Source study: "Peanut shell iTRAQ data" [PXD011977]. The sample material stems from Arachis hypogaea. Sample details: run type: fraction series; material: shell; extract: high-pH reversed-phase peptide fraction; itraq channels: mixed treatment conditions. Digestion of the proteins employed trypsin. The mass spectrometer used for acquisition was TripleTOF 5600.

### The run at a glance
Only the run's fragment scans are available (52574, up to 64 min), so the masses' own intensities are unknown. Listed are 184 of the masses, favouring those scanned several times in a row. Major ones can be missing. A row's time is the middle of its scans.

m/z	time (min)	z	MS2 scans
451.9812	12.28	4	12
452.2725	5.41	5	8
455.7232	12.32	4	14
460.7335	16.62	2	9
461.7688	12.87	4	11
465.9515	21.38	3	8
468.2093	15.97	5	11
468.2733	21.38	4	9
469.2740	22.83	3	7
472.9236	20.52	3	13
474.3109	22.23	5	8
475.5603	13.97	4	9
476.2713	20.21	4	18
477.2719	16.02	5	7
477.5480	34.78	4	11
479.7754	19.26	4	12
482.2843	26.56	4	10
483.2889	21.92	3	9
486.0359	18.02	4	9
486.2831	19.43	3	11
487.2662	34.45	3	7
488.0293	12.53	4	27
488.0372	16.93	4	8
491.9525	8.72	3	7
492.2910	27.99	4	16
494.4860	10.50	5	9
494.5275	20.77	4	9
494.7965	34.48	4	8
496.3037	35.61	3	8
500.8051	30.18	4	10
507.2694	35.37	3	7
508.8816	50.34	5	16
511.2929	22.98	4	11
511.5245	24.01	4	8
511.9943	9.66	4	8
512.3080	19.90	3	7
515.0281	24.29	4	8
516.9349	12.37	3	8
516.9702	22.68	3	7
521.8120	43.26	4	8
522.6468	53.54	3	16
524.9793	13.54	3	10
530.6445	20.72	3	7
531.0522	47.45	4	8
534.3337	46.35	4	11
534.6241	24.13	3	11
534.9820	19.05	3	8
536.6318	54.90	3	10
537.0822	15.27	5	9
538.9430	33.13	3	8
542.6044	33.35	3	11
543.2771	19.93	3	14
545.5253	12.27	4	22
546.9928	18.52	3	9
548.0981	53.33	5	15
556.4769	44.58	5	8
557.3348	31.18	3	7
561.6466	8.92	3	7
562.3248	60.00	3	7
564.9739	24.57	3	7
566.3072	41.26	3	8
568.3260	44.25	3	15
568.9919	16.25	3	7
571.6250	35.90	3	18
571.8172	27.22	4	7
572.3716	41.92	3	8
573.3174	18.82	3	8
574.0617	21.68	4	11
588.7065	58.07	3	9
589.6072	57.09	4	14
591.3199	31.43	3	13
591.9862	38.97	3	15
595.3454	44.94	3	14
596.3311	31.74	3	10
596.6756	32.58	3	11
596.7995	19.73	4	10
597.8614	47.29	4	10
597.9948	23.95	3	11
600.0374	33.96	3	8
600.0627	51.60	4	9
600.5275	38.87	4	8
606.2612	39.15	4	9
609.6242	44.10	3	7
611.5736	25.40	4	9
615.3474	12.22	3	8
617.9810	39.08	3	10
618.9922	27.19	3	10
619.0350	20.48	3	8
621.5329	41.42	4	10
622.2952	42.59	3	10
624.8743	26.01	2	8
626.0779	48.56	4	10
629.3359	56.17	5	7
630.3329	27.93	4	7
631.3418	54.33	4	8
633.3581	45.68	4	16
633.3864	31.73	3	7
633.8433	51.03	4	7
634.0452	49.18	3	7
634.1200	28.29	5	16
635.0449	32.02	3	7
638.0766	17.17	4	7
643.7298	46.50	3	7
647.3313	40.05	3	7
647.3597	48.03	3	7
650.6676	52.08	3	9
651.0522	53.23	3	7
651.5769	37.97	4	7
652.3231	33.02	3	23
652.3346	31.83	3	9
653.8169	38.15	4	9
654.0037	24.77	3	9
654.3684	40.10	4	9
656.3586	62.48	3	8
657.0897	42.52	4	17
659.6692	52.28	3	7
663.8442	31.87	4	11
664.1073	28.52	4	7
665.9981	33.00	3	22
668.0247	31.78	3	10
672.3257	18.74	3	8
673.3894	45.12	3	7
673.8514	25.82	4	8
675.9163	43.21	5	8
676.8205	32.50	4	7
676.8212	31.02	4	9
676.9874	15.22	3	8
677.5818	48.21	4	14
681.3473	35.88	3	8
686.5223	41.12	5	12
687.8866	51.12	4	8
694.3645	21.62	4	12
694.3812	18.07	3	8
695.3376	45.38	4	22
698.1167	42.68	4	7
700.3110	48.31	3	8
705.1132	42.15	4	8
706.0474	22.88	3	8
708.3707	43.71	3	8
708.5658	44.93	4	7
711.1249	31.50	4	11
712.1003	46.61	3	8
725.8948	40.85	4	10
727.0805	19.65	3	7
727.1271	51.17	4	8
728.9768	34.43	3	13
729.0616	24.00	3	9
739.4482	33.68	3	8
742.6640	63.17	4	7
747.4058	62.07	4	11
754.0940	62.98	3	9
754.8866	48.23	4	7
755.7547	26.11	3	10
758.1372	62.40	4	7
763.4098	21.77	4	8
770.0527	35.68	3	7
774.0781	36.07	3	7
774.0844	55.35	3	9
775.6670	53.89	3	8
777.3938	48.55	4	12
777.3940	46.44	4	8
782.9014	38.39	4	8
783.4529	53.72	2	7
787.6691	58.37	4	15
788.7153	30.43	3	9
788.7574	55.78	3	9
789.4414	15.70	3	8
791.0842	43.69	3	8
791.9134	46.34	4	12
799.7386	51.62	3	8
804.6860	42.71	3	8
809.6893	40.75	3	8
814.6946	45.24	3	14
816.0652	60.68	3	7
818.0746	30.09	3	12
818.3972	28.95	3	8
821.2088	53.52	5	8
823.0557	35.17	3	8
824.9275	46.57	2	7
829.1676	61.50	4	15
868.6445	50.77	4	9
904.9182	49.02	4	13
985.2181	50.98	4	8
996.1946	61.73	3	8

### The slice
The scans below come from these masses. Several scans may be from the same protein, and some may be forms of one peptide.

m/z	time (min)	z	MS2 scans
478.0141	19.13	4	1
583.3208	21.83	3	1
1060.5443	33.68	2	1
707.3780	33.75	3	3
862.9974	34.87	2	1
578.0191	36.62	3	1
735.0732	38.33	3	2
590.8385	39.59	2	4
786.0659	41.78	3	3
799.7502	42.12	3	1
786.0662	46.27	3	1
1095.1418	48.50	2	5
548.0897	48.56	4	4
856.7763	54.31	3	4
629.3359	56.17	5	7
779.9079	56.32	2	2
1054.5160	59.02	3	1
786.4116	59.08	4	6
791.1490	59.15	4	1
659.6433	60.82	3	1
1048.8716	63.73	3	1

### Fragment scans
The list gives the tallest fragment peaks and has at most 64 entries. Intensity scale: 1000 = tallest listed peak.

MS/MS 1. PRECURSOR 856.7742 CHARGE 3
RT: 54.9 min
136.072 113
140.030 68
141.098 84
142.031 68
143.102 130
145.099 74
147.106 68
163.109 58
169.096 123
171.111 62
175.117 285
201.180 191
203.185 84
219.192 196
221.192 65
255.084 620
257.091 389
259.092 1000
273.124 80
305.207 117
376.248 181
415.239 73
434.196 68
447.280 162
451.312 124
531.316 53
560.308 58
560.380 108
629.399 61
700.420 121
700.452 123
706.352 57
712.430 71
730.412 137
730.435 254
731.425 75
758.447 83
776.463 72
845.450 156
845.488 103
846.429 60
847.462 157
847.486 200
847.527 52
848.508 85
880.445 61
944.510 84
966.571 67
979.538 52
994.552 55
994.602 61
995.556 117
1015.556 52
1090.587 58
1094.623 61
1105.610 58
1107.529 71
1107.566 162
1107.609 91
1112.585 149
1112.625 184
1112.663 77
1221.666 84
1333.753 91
Assignment: no confident match

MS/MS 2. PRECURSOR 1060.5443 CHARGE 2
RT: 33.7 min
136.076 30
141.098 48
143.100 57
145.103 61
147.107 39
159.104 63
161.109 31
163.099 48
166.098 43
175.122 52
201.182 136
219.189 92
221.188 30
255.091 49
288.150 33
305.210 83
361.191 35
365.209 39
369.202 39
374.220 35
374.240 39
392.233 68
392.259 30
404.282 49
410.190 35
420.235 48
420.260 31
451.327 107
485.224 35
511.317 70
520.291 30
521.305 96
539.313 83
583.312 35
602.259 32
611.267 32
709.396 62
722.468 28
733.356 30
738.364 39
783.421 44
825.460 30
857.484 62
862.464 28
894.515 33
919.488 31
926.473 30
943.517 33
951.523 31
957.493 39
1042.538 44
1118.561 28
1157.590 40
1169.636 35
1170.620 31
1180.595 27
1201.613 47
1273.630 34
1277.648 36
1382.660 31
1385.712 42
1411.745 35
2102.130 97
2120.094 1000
Assignment: [iTRAQ8plex]-SFPVSAFEIEEEK[iTRAQ8plex], 0.45 / [iTRAQ8plex]-SFPVSAFELEEEK[iTRAQ8plex], 0.45
Protein: DUF538 family protein (Ahy_A06g027303, A0A445CN73)
Ion assignments (top candidate):
451.33	y1
521.31	b2-H2O
539.31	b2
511.32	a2
709.40	y3
1385.71	y9
1169.64	b8
1411.75	b10
951.52	y5

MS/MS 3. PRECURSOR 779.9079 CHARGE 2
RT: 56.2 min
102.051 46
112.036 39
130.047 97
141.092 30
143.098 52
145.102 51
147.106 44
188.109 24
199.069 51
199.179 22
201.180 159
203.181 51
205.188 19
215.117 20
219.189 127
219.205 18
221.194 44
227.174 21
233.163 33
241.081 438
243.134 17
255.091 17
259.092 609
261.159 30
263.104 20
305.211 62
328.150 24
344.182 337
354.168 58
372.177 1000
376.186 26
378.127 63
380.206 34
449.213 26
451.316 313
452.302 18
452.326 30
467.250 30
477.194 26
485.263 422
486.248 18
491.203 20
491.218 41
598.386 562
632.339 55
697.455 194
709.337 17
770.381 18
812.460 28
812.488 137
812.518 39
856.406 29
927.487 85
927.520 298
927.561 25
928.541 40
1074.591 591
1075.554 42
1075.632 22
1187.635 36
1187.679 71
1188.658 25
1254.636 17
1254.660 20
Assignment: [Acetyl]-SELLFDDVFK[iTRAQ8plex], 0.99
Protein: Uncharacterized protein (Ahy_B08g089717, A0A444XYN1)
Ion assignments:
372.18	b3
259.09	b2
1074.59	y6
598.39	y2
241.08	b2-H2O
485.26	b4
344.18	a3
451.32	y1
927.52	y5
697.46	y3
812.49	y4
130.05	b1
1187.68	y7
354.17	b3-H2O
632.34	b5
491.22	int(LFDD)
261.16	int(LF)
467.25	b4-H2O
376.19	int(LFD)
227.17	int(LL)
263.10	int(FD)
243.13	int(EL)

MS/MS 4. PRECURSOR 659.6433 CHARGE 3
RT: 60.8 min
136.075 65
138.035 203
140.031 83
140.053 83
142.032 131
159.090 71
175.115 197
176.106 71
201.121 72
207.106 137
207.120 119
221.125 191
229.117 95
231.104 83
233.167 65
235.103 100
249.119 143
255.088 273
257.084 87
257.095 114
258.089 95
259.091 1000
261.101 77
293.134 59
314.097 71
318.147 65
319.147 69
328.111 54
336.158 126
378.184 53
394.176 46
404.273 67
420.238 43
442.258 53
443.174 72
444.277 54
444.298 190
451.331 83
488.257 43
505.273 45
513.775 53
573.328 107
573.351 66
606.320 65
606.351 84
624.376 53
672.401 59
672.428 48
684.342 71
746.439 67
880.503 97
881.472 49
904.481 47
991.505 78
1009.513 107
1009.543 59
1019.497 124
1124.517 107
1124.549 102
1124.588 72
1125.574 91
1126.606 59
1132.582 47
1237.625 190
Assignment: not identified

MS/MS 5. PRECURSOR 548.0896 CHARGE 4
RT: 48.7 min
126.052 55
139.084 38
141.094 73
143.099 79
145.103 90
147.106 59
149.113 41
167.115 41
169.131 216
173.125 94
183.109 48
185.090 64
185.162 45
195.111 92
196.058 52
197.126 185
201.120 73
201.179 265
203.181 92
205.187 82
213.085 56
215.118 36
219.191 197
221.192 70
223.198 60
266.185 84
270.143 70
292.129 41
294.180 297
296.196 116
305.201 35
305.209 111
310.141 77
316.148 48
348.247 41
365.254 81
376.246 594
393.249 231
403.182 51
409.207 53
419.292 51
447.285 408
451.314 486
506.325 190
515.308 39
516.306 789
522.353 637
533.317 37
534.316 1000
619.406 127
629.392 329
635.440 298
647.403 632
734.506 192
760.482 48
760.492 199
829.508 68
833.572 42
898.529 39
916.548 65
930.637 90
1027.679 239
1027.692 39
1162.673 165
Assignment: [iTRAQ8plex]-AASILSSLDPPVVLAK[iTRAQ8plex], 0.99
Protein: Protein disulfide-isomerase (Ahy_A07g033739, A0A445C9Y8)
Ion assignments:
534.32	b3
516.31	b3-H2O
522.35	y2
647.40	b4
376.25	b1
451.31	y1
447.29	b2
629.39	b4-H2O
635.44	y3
294.18	int(PPV)
1027.68	y7
393.25	int(PPVV)
169.13	int(PV-CO)
760.49	b5
734.51	y4
506.33	a3
197.13	int(PV)
1162.67	b9
619.41	a4
296.20	int(PVV)
305.21	whole tag
195.11	int(PP)
930.64	y6
310.14	int(DPP)
829.51	b6-H2O
916.55	b7-H2O
185.09	int(DP-CO)
213.09	int(DP)
409.21	int(DPPV)
403.18	int(SSLD)
419.29	a2
316.15	int(SLD)
833.57	y5
898.53	y15-H2O^2

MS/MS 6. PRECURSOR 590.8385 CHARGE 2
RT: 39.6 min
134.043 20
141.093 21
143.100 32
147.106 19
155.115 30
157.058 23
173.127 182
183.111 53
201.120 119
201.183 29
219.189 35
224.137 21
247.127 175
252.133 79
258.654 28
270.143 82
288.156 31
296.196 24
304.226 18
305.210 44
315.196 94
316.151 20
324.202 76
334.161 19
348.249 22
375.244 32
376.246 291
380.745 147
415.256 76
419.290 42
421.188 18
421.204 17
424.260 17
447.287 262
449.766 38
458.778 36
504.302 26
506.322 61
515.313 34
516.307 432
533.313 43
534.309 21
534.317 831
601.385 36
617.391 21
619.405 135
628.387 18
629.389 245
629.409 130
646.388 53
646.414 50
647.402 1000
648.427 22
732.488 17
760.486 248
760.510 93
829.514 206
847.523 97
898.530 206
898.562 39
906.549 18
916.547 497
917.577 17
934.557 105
Against scan 5, this peptide measures about 1008.67 Da lighter. Recurring here: that scan's b1, b2, b3, b4 and b5.
Assignment: [iTRAQ8plex]-AASILSSLD, 0.99
Protein: Protein disulfide-isomerase (Ahy_A07g033739, A0A445C9Y8)
Ion assignments:
647.40	b4
534.32	b3
916.55	b7-H2O
516.31	b3-H2O
376.25	b1
447.29	b2
760.49	b5
629.39	b4-H2O
829.51	b6-H2O
247.13	y2
619.41	a4
934.56	b7
847.52	b6
270.14	int(LSS-H2O)
506.32	a3
305.21	whole tag
419.29	a2
288.16	int(LSS)
348.25	a1
316.15	y3-H2O
134.04	y1
334.16	y3
906.55	a7
421.19	y4
732.49	a5

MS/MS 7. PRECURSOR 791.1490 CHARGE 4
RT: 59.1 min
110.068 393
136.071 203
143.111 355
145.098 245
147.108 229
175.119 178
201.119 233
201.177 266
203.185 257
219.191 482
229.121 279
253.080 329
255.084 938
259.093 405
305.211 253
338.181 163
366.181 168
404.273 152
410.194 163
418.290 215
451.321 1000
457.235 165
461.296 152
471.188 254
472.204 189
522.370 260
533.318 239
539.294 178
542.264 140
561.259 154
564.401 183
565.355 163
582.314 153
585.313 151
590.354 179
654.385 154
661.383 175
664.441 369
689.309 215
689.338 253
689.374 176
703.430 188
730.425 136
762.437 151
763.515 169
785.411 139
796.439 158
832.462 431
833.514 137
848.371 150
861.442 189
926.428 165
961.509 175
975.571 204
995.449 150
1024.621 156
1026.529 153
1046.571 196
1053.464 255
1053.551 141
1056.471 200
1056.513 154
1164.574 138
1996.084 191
Assignment: [iTRAQ8plex]-LDGLEVDEEQTISDPELLAEIMEIR, 0.90
Protein: J domain-containing protein (Ahy_A02g005739, A0A445E7S0)
Ion assignments:
832.46	b5
305.21	whole tag
533.32	b2
418.29	b1
1046.57	b7
861.44	y7
703.43	b4
590.35	b3
175.12	y1
661.38	y5

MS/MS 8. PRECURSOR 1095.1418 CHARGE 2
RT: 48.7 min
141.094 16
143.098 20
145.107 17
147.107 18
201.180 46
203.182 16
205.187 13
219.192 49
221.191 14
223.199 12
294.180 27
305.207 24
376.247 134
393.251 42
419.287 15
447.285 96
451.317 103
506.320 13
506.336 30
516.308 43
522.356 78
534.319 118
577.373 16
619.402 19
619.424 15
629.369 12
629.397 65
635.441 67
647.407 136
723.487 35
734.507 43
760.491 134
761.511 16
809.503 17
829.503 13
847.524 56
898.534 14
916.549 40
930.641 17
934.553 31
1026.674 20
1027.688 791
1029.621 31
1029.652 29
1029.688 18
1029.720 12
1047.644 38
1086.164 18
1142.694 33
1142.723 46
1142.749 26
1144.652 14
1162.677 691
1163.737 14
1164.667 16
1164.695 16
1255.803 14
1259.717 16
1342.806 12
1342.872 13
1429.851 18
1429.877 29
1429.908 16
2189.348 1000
Same neutral mass as scan 5, at another charge and at about the same time. Shared peaks include that scan's b5, b9, y1, y2, y3, y4, y6 and y7.
Assignment: [iTRAQ8plex]-AASILSSLDPPVVLAK[iTRAQ8plex], 0.99
Protein: Protein disulfide-isomerase (Ahy_A07g033739, A0A445C9Y8)
Ion assignments:
2189.35	parent
1027.69	y7
1162.68	b9
647.41	b4
760.49	b5
376.25	b1
534.32	b3
451.32	y1
447.29	b2
522.36	y2
635.44	y3
629.40	b4-H2O
847.52	b6
1142.72	y8
516.31	b3-H2O
734.51	y4
393.25	int(PPVV)
916.55	b7-H2O
1047.64	b8
934.55	b7
1029.62	b8-H2O
506.34	int(PPVVL)
294.18	int(PPV)
619.40	y9-H2O^2
1086.16	parent-H2O^2
1429.85	y11
930.64	y6
577.37	int(PPVVLA)
1259.72	b10
419.29	a2
898.53	y15-H2O^2
1144.65	b9-H2O
1255.80	y9
506.32	a3
829.50	b6-H2O
1342.81	y10

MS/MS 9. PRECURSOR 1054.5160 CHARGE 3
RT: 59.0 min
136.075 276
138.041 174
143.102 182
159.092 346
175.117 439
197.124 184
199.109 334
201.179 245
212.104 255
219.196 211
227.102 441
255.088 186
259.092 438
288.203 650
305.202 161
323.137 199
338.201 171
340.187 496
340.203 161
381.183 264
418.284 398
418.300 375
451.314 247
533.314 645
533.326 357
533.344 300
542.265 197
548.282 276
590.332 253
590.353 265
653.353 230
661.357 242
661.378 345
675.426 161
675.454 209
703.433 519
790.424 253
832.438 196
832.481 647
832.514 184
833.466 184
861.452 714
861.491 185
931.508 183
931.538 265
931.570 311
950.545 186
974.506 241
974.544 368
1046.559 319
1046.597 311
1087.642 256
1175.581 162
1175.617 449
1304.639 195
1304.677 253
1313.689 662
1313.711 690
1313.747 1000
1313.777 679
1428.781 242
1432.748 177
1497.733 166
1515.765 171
Same neutral mass as scan 7, in a different charge state and at about the same time. Recurring here: scan 7's b2, b3, b4, b5, b7, y1, y5 and y7.
Assignment: [iTRAQ8plex]-LDGLEVDEEQTISDPELLAEIMEIR, 0.99
Protein: J domain-containing protein (Ahy_A02g005739, A0A445E7S0)
Ion assignments:
861.45	y7
1313.71	y11
288.20	y2
832.48	b5
703.43	b4
340.19	int(PEL)
1175.62	b8
175.12	y1
418.30	b1
974.54	y8
533.33	b2
661.38	y5
1046.56	b7
548.28	y4
931.54	b6
590.35	b3
790.42	y6
653.35	int(PELLAE)
1304.64	b9
1515.77	y13
1497.73	y13-H2O

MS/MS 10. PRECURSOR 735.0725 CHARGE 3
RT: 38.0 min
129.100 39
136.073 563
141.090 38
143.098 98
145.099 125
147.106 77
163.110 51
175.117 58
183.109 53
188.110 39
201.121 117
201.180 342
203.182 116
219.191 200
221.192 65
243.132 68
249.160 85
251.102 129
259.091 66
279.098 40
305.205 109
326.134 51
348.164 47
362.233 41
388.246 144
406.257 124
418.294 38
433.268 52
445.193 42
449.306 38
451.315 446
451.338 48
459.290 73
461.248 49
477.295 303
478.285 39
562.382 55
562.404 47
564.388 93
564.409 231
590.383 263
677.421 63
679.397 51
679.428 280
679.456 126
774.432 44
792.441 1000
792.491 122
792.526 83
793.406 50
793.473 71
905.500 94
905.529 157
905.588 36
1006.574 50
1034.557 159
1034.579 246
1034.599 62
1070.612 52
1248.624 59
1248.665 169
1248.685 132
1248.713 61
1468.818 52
Assignment: [iTRAQ8plex]-TAISDIEVDYIDIK[iTRAQ8plex], 0.99
Protein: Valine--tRNA ligase, mitochondrial (Ahy_B10g106075, A0A444X9R0)
Ion assignments:
792.44	b5
136.07	Imm-Y
451.32	y1
477.30	b2
679.43	y3
590.38	b3
564.41	y2
1248.67	b9
1034.56	b7
905.53	b6
388.25	y4-NH3^2
251.10	int(DY-CO)
406.26	b1
792.53	y4
459.29	b2-H2O
243.13	int(IE)
677.42	b4
562.38	a3
1070.61	y6
1006.57	a7
774.43	b5-H2O
445.19	int(SDIE)
279.10	int(DY)
478.29	y5^2
449.31	a2

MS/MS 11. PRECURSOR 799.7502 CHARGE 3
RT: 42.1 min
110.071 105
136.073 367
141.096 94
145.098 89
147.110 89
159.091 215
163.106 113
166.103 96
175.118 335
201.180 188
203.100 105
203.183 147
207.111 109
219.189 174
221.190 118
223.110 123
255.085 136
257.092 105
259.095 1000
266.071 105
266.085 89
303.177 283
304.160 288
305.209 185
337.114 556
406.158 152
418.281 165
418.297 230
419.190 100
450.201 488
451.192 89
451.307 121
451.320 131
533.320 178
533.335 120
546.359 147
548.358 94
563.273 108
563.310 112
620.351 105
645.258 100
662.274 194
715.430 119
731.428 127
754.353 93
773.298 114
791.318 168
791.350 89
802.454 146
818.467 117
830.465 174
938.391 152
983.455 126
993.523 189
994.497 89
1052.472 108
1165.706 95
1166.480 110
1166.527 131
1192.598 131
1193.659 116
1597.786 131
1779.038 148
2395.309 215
Assignment: [iTRAQ8plex]-EVDVADLGTQEHRILLER, 0.60
Protein: ABC transporter domain-containing protein (Ahy_A01g003986, A0A445EUF5), if the peptide is right
Ion assignments:
175.12	y1
304.16	y2
305.21	whole tag
533.32	b2
1193.66	y9
110.07	Imm-H
620.35	a3

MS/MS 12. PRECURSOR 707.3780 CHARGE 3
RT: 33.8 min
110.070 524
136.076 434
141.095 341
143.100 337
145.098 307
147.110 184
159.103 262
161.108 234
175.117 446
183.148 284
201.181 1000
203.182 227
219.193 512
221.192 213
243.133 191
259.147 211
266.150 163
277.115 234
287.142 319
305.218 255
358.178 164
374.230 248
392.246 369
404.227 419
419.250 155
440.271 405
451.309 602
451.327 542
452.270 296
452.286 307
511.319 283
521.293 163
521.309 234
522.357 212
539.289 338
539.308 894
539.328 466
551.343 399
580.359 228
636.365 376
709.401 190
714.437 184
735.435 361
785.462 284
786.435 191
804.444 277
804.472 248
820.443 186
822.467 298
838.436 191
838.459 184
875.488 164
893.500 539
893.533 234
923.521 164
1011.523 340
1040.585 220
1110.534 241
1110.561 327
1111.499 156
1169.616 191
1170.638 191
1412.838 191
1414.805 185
Assignment: [iTRAQ8plex]-SFPVSAFEIEEEK[iTRAQ8plex], 0.50 / [iTRAQ8plex]-SFPVSAFELEEEK[iTRAQ8plex], 0.50
Protein: DUF538 family protein (Ahy_A06g027303, A0A445CN73)
Ion assignments (top candidate):
539.31	b2
893.50	b6
636.37	b3
392.25	b1
735.44	b4
822.47	b5
511.32	a2
804.44	b5-H2O
521.31	b2-H2O
580.36	y2
1040.59	b7
838.44	y4
1169.62	b8
709.40	y3
820.44	y4-H2O
875.49	b6-H2O

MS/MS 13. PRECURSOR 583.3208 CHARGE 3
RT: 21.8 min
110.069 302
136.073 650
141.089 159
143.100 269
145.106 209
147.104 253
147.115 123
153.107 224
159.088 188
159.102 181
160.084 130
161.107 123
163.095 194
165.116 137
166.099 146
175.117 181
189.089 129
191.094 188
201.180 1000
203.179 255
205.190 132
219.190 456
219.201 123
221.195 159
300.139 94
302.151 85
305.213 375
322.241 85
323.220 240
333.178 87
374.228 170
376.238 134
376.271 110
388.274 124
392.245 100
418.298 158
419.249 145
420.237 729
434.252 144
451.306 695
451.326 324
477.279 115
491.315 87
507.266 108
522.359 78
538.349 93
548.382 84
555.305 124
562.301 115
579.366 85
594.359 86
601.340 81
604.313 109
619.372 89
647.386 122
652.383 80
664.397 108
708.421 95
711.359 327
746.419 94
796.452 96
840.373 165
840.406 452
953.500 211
Assignment: IIQEARTPGPM[Oxidation]SK[iTRAQ8plex], 0.30 / [iTRAQ8plex]-SVFNK[iTRAQ8plex]LC[Carbamidomethyl]DR picked at isotope +1, 0.10
Protein: non-specific serine/threonine protein kinase (Ahy_A01g003036, A0A445ARV9), if the peptide is right
Ion assignments (top candidate):
420.24	y5^2
305.21	whole tag
451.33	y1
555.31	b5
538.35	y2

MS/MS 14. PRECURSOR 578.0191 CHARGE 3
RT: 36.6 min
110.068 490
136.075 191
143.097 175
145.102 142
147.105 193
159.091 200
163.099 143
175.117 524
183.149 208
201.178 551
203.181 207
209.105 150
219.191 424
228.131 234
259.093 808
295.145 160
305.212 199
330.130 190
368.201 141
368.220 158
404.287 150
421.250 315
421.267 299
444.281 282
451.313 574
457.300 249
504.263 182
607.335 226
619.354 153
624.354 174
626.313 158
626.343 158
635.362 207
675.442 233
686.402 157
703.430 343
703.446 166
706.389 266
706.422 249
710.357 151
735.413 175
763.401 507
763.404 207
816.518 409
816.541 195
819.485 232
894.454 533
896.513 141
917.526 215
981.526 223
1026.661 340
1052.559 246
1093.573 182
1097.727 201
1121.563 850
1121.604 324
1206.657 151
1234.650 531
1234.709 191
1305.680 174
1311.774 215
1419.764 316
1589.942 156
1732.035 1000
Assignment: [iTRAQ8plex]-RIELPLAVDFVR, 0.99
Protein: Hypoxanthine phosphoribosyltransferase (Ahy_B09g099275, B4UWA8)
Ion assignments:
1732.04	parent
175.12	y1
816.52	b4
1026.66	b6
421.25	y3
706.39	y6
457.30	b5^2
675.44	a3
819.49	y7
1311.77	b9
635.36	y5
305.21	whole tag
703.45	b3
686.40	b3-NH3

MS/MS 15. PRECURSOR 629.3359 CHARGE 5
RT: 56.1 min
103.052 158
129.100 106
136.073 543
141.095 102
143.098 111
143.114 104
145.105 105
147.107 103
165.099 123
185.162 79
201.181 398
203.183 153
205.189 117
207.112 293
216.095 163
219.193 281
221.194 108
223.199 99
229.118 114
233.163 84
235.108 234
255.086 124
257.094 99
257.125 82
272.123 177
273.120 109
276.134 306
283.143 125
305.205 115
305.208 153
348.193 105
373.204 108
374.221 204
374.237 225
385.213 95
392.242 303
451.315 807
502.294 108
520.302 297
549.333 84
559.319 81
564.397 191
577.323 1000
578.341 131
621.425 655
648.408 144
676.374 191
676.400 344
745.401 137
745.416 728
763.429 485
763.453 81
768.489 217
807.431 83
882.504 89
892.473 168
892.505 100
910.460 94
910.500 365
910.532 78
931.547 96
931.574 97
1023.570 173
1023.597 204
Assignment: [iTRAQ8plex]-SQGVSFLVGDVEASQGAFQYFGLK[iTRAQ8plex], 0.99
Protein: Protein disulfide-isomerase (Ahy_A07g033739, A0A445C9Y8)
Ion assignments:
577.32	b3
451.32	y1
745.42	b5-H2O
621.43	y3
136.07	Imm-Y
763.43	b5
910.50	b6
676.40	b4
276.13	int(FQ)
392.24	b1
520.30	b2
207.11	int(SF-CO)
235.11	int(SF)
768.49	y4
564.40	y2
272.12	int(VGD)
1023.57	b7
892.47	b6-H2O
216.10	int(SQ)
229.12	int(VE)
273.12	int(SQG)
502.29	b2-H2O
348.19	int(SFL)
931.55	y5
549.33	a3
257.13	int(QGA)
559.32	b3-H2O

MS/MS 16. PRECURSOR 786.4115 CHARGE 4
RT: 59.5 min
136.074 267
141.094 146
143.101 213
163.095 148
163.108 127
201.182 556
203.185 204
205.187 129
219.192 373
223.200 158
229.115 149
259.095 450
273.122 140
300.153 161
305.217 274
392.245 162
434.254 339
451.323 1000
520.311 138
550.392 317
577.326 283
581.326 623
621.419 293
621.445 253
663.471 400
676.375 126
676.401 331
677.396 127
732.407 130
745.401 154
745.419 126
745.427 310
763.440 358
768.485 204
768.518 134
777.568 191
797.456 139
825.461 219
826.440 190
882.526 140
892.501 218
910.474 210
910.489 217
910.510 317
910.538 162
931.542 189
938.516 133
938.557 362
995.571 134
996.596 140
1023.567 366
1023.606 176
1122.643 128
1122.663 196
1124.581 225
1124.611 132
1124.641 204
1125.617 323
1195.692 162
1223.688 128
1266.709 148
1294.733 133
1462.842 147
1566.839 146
Same neutral mass as scan 15, at another charge, but 3 min later. The peaks in common include scan 15's b4, b5, b6, b7, y1, y3, y4 and y5.
Assignment: [iTRAQ8plex]-SQGVSFLVGDVEASQGAFQYFGLK[iTRAQ8plex], 0.99
Protein: Protein disulfide-isomerase (Ahy_A07g033739, A0A445C9Y8)
Ion assignments:
451.32	y1
1023.57	b7
763.44	b5
676.40	b4
621.42	y3
577.33	b3
136.07	Imm-Y
892.50	b6-H2O
910.49	b6
768.49	y4
931.54	y5
392.25	b1
300.15	int(VEA)
520.31	b2
1122.64	b8
745.42	b5-H2O

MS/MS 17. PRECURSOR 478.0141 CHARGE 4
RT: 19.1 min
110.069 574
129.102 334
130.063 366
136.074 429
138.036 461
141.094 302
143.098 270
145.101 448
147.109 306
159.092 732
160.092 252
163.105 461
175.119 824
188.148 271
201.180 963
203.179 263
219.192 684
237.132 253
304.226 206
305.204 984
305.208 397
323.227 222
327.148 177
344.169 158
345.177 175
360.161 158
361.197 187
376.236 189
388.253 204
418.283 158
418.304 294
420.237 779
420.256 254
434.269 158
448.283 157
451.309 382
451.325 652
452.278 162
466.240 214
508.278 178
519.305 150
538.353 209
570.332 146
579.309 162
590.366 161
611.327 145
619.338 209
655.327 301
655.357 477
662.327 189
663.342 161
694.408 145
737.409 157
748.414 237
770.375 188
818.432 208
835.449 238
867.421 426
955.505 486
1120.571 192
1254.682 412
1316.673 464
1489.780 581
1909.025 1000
Assignment: [iTRAQ8plex]-DGVGRPRPDFFWR, 0.98
Protein: Phosphatidic acid phosphatase type 2/haloperoxidase domain-containing protein (Ahy_A09g042097, A0A445BER2)
Ion assignments:
175.12	y1
420.24	b1
159.09	Imm-W
1489.78	y12
1316.67	y10-NH3
867.42	y6
1254.68	b9
655.33	y4
466.24	int(PRPD)
619.34	b9-NH3^2
1120.57	y8
770.38	y5
361.20	y2
344.17	y2-NH3
570.33	b8^2

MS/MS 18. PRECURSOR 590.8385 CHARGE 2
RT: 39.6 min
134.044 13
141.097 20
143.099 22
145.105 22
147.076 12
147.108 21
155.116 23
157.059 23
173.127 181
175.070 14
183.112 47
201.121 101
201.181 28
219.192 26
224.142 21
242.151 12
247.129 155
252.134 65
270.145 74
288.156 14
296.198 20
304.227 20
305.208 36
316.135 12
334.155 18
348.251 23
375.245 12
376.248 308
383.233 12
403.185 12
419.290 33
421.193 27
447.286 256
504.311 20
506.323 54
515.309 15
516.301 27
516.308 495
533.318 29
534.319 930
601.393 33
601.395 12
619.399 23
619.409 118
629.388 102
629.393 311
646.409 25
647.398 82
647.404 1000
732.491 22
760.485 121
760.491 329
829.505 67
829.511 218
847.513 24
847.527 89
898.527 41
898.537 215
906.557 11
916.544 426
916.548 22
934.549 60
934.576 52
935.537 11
The same precursor as scan 6 and at about the same time. Shared peaks include that scan's b4, b5, b6, b7, y1, y2, y3 and y4.
Assignment: [iTRAQ8plex]-AASILSSLD, 0.99
Protein: Protein disulfide-isomerase (Ahy_A07g033739, A0A445C9Y8)
Ion assignments:
647.40	b4
534.32	b3
516.31	b3-H2O
916.54	b7-H2O
629.39	b4-H2O
376.25	b1
447.29	b2
829.51	b6-H2O
173.13	int(SI-CO)
247.13	y2
760.49	b5
619.41	a4
201.12	int(SI)
270.15	int(LSS-H2O)
934.55	b7
506.32	a3
183.11	int(SI-H2O)
419.29	a2
421.19	y4
847.51	b6
348.25	a1
157.06	int(SS-H2O)
732.49	a5
334.16	y3
288.16	int(LSS)
175.07	int(SS)
134.04	y1
147.08	int(SS-CO)
403.19	y4-H2O
906.56	a7

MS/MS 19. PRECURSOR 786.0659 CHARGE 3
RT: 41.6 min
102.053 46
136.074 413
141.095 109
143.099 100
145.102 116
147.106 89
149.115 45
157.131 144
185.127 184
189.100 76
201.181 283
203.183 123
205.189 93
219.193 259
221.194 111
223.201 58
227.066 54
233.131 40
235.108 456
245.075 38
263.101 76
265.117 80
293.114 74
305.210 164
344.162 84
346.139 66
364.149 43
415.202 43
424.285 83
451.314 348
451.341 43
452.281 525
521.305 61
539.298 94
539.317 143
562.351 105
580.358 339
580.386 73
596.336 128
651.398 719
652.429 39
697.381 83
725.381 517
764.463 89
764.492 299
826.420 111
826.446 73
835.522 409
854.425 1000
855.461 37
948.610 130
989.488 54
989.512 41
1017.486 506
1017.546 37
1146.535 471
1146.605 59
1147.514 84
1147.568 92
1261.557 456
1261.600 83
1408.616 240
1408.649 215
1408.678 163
Assignment: [iTRAQ8plex]-FSGEEYEN[Deamidated]FIALAEK[iTRAQ8plex], 0.95
Protein: Protein disulfide-isomerase (Ahy_A07g033739, A0A445C9Y8)
Ion assignments:
854.43	b5
651.40	y3
452.28	b1
725.38	b4
1017.49	b6
1146.54	b7
235.11	int(N[Deamidated]F-CO)
1261.56	b8
136.07	Imm-Y
835.52	y5
451.31	y1
580.36	y2
764.49	y4
1408.62	b9
185.13	int(IA)
539.32	b2
948.61	y6
596.34	b3
562.35	y2-H2O
697.38	a4
424.29	a1
265.12	int(EY-CO)
263.10	int(N[Deamidated]F)
293.11	int(EY)
521.31	b2-H2O
989.49	a6
227.07	int(EN[Deamidated]-H2O)
245.08	int(EN[Deamidated])

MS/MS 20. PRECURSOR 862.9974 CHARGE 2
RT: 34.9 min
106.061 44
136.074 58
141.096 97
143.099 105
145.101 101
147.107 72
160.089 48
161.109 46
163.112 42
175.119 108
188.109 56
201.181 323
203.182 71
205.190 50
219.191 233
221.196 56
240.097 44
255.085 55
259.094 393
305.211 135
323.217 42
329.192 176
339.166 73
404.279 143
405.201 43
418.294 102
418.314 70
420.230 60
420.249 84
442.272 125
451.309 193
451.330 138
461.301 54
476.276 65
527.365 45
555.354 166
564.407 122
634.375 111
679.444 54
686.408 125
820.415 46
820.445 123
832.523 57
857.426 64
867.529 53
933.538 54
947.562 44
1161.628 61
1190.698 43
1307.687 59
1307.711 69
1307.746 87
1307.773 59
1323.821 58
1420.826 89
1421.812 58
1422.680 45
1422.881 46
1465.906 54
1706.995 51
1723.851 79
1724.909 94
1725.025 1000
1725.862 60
Assignment: [iTRAQ8plex]-LTDADLLDLK[iTRAQ8plex], 0.90
Protein: Inosine nucleosidase (Ahy_A06g028144, A0A445CQH0)
Ion assignments:
451.33	y1
820.45	b5
564.41	y2
634.38	b3
418.29	b1
1307.75	y9
1161.63	b8
679.44	y3
933.54	b6

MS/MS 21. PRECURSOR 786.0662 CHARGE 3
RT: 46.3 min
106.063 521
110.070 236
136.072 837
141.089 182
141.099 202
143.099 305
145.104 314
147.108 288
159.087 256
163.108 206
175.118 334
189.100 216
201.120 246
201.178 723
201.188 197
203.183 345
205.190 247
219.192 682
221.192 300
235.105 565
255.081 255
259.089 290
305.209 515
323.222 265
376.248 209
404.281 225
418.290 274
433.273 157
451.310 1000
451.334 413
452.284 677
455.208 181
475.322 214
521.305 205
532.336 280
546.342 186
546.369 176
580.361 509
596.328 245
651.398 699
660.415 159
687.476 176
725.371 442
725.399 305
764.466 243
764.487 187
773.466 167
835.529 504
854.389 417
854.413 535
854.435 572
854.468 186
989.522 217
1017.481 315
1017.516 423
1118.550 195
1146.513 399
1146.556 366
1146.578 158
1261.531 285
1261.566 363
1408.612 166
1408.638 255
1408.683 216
The same precursor as scan 19, but 5 min later. Shared peaks include that scan's b7, b8, b9, y1, y2, y3, y4 and y5.
Assignment: [iTRAQ8plex]-FSGEEYEN[Deamidated]FIALAEK[iTRAQ8plex], 0.95
Protein: Protein disulfide-isomerase (Ahy_A07g033739, A0A445C9Y8)
Ion assignments:
451.31	y1
651.40	y3
452.28	b1
854.41	b5
305.21	whole tag
580.36	y2
835.53	y5
725.37	b4
1146.51	b7
1261.57	b8
1017.48	b6
596.33	b3
521.31	b2-H2O
764.49	y4
1408.61	b9

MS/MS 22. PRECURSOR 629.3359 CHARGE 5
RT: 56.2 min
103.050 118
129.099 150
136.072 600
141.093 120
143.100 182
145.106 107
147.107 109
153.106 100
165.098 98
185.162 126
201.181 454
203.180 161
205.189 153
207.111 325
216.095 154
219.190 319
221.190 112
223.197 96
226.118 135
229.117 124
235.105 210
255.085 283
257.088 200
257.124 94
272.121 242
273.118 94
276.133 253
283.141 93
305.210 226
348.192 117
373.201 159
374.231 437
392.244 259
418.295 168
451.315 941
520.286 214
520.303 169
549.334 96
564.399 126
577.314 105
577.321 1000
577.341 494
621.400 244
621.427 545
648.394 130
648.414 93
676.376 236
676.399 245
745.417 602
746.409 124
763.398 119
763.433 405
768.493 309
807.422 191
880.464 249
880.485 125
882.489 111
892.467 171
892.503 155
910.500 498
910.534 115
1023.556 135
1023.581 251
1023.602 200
Same precursor as scan 15 and at about the same time. Recurring here: that scan's b4, b5, b6, b7, y1, y2, y3 and y4.
Assignment: [iTRAQ8plex]-SQGVSFLVGDVEASQGAFQYFGLK[iTRAQ8plex], 0.90
Protein: Protein disulfide-isomerase (Ahy_A07g033739, A0A445C9Y8)
Ion assignments:
577.32	b3
451.32	y1
745.42	b5-H2O
621.43	y3
910.50	b6
763.43	b5
768.49	y4
392.24	b1
276.13	int(GAF)
1023.58	b7
676.40	b4
892.47	b6-H2O
520.30	b2
648.39	a4
564.40	y2
746.41	b5-NH3
348.19	int(SFL)
549.33	a3
257.12	int(QGA)
273.12	int(SQG)

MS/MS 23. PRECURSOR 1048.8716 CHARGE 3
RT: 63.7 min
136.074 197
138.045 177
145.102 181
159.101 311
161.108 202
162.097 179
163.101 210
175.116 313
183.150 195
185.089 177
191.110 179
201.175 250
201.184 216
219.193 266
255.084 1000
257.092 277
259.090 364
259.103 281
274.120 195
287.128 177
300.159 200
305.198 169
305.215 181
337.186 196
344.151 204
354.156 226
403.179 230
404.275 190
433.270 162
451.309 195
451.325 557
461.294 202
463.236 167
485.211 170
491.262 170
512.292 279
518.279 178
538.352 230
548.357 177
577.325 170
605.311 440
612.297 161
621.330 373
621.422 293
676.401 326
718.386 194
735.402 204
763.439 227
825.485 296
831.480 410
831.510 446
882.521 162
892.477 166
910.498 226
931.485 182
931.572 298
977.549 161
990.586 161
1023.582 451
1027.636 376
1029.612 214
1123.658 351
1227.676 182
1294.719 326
Assignment: [iTRAQ8plex]-SQGVSFLVGDVEASQ[Deamidated]GAFQYFGLK[iTRAQ8plex] picked at isotope +1, 0.40 / [iTRAQ8plex]-SQGVSFLVGDVEASQGAFQ[Deamidated]YFGLK[iTRAQ8plex] picked at isotope +1, 0.30 / [iTRAQ8plex]-SQGVSFLVGDVEASQ[Deamidated]GAFQ[Deamidated]YFGLK[iTRAQ8plex], 0.05
Protein: Protein disulfide-isomerase (Ahy_A07g033739, A0A445C9Y8), if the peptide is right
Ion assignments (top candidate):
451.33	y1
1023.58	b7
676.40	b4
1294.72	b10
931.57	y5
621.42	y3
763.44	b5
910.50	b6
136.07	Imm-Y
305.22	whole tag
577.33	b3
892.48	b6-H2O

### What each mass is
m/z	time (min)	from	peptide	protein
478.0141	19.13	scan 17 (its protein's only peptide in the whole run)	[iTRAQ8plex]-DGVGRPRPDFFWR	Phosphatidic acid phosphatase type 2/haloperoxidase domain-containing protein (A0A445BER2) (rests on one peptide)
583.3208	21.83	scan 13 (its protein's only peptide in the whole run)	IIQEARTPGPM[Oxidation]SK[iTRAQ8plex] (only a guess)	non-specific serine/threonine protein kinase (A0A445ARV9), if the peptide is right (rests on one peptide)
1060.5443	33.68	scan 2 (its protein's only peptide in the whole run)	[iTRAQ8plex]-SFPVSAFEIEEEK[iTRAQ8plex] (I or L uncertain)	DUF538 family protein (A0A445CN73) (rests on one peptide)
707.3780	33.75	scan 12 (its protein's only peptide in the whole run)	[iTRAQ8plex]-SFPVSAFEIEEEK[iTRAQ8plex] (I or L uncertain)	DUF538 family protein (A0A445CN73) (rests on one peptide)
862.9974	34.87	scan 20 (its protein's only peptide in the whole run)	[iTRAQ8plex]-LTDADLLDLK[iTRAQ8plex]	Inosine nucleosidase (A0A445CQH0) (rests on one peptide)
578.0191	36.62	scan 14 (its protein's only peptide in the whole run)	[iTRAQ8plex]-RIELPLAVDFVR	Hypoxanthine phosphoribosyltransferase (B4UWA8) (rests on one peptide)
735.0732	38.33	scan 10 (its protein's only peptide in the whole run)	[iTRAQ8plex]-TAISDIEVDYIDIK[iTRAQ8plex]	Valine--tRNA ligase, mitochondrial (A0A444X9R0) (rests on one peptide)
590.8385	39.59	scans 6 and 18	[iTRAQ8plex]-AASILSSLD	Protein disulfide-isomerase (A0A445C9Y8)
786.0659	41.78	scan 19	[iTRAQ8plex]-FSGEEYEN[Deamidated]FIALAEK[iTRAQ8plex]	Protein disulfide-isomerase (A0A445C9Y8)
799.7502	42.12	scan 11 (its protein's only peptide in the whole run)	[iTRAQ8plex]-EVDVADLGTQEHRILLER (uncertain)	ABC transporter domain-containing protein (A0A445EUF5), if the peptide is right (rests on one peptide)
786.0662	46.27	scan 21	[iTRAQ8plex]-FSGEEYEN[Deamidated]FIALAEK[iTRAQ8plex]	Protein disulfide-isomerase (A0A445C9Y8)
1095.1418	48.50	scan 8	[iTRAQ8plex]-AASILSSLDPPVVLAK[iTRAQ8plex]	Protein disulfide-isomerase (A0A445C9Y8)
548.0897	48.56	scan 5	[iTRAQ8plex]-AASILSSLDPPVVLAK[iTRAQ8plex]	Protein disulfide-isomerase (A0A445C9Y8)
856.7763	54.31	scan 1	unlabelled	-
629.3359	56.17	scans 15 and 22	[iTRAQ8plex]-SQGVSFLVGDVEASQGAFQYFGLK[iTRAQ8plex]	Protein disulfide-isomerase (A0A445C9Y8)
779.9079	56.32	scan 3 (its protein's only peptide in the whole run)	[Acetyl]-SELLFDDVFK[iTRAQ8plex]	Uncharacterized protein (A0A444XYN1) (rests on one peptide)
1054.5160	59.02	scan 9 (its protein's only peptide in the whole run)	[iTRAQ8plex]-LDGLEVDEEQTISDPELLAEIMEIR	J domain-containing protein (A0A445E7S0) (rests on one peptide)
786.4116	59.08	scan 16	[iTRAQ8plex]-SQGVSFLVGDVEASQGAFQYFGLK[iTRAQ8plex]	Protein disulfide-isomerase (A0A445C9Y8)
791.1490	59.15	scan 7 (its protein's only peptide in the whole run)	[iTRAQ8plex]-LDGLEVDEEQTISDPELLAEIMEIR	J domain-containing protein (A0A445E7S0) (rests on one peptide)
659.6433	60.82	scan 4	unlabelled	-
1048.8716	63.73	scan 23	[iTRAQ8plex]-SQGVSFLVGDVEASQ[Deamidated]GAFQYFGLK[iTRAQ8plex] picked at isotope +1 (only a guess)	Protein disulfide-isomerase (A0A445C9Y8), if the peptide is right

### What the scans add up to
- Scans 5, 6, 8, 15, 16, 18, 19, 21 and 22: 4 peptides of Protein disulfide-isomerase (Ahy_A07g033739, A0A445C9Y8). These scans cover residues 76-91, 175-189 and 301-324 of its 509 residues. Scan 23 may belong here too.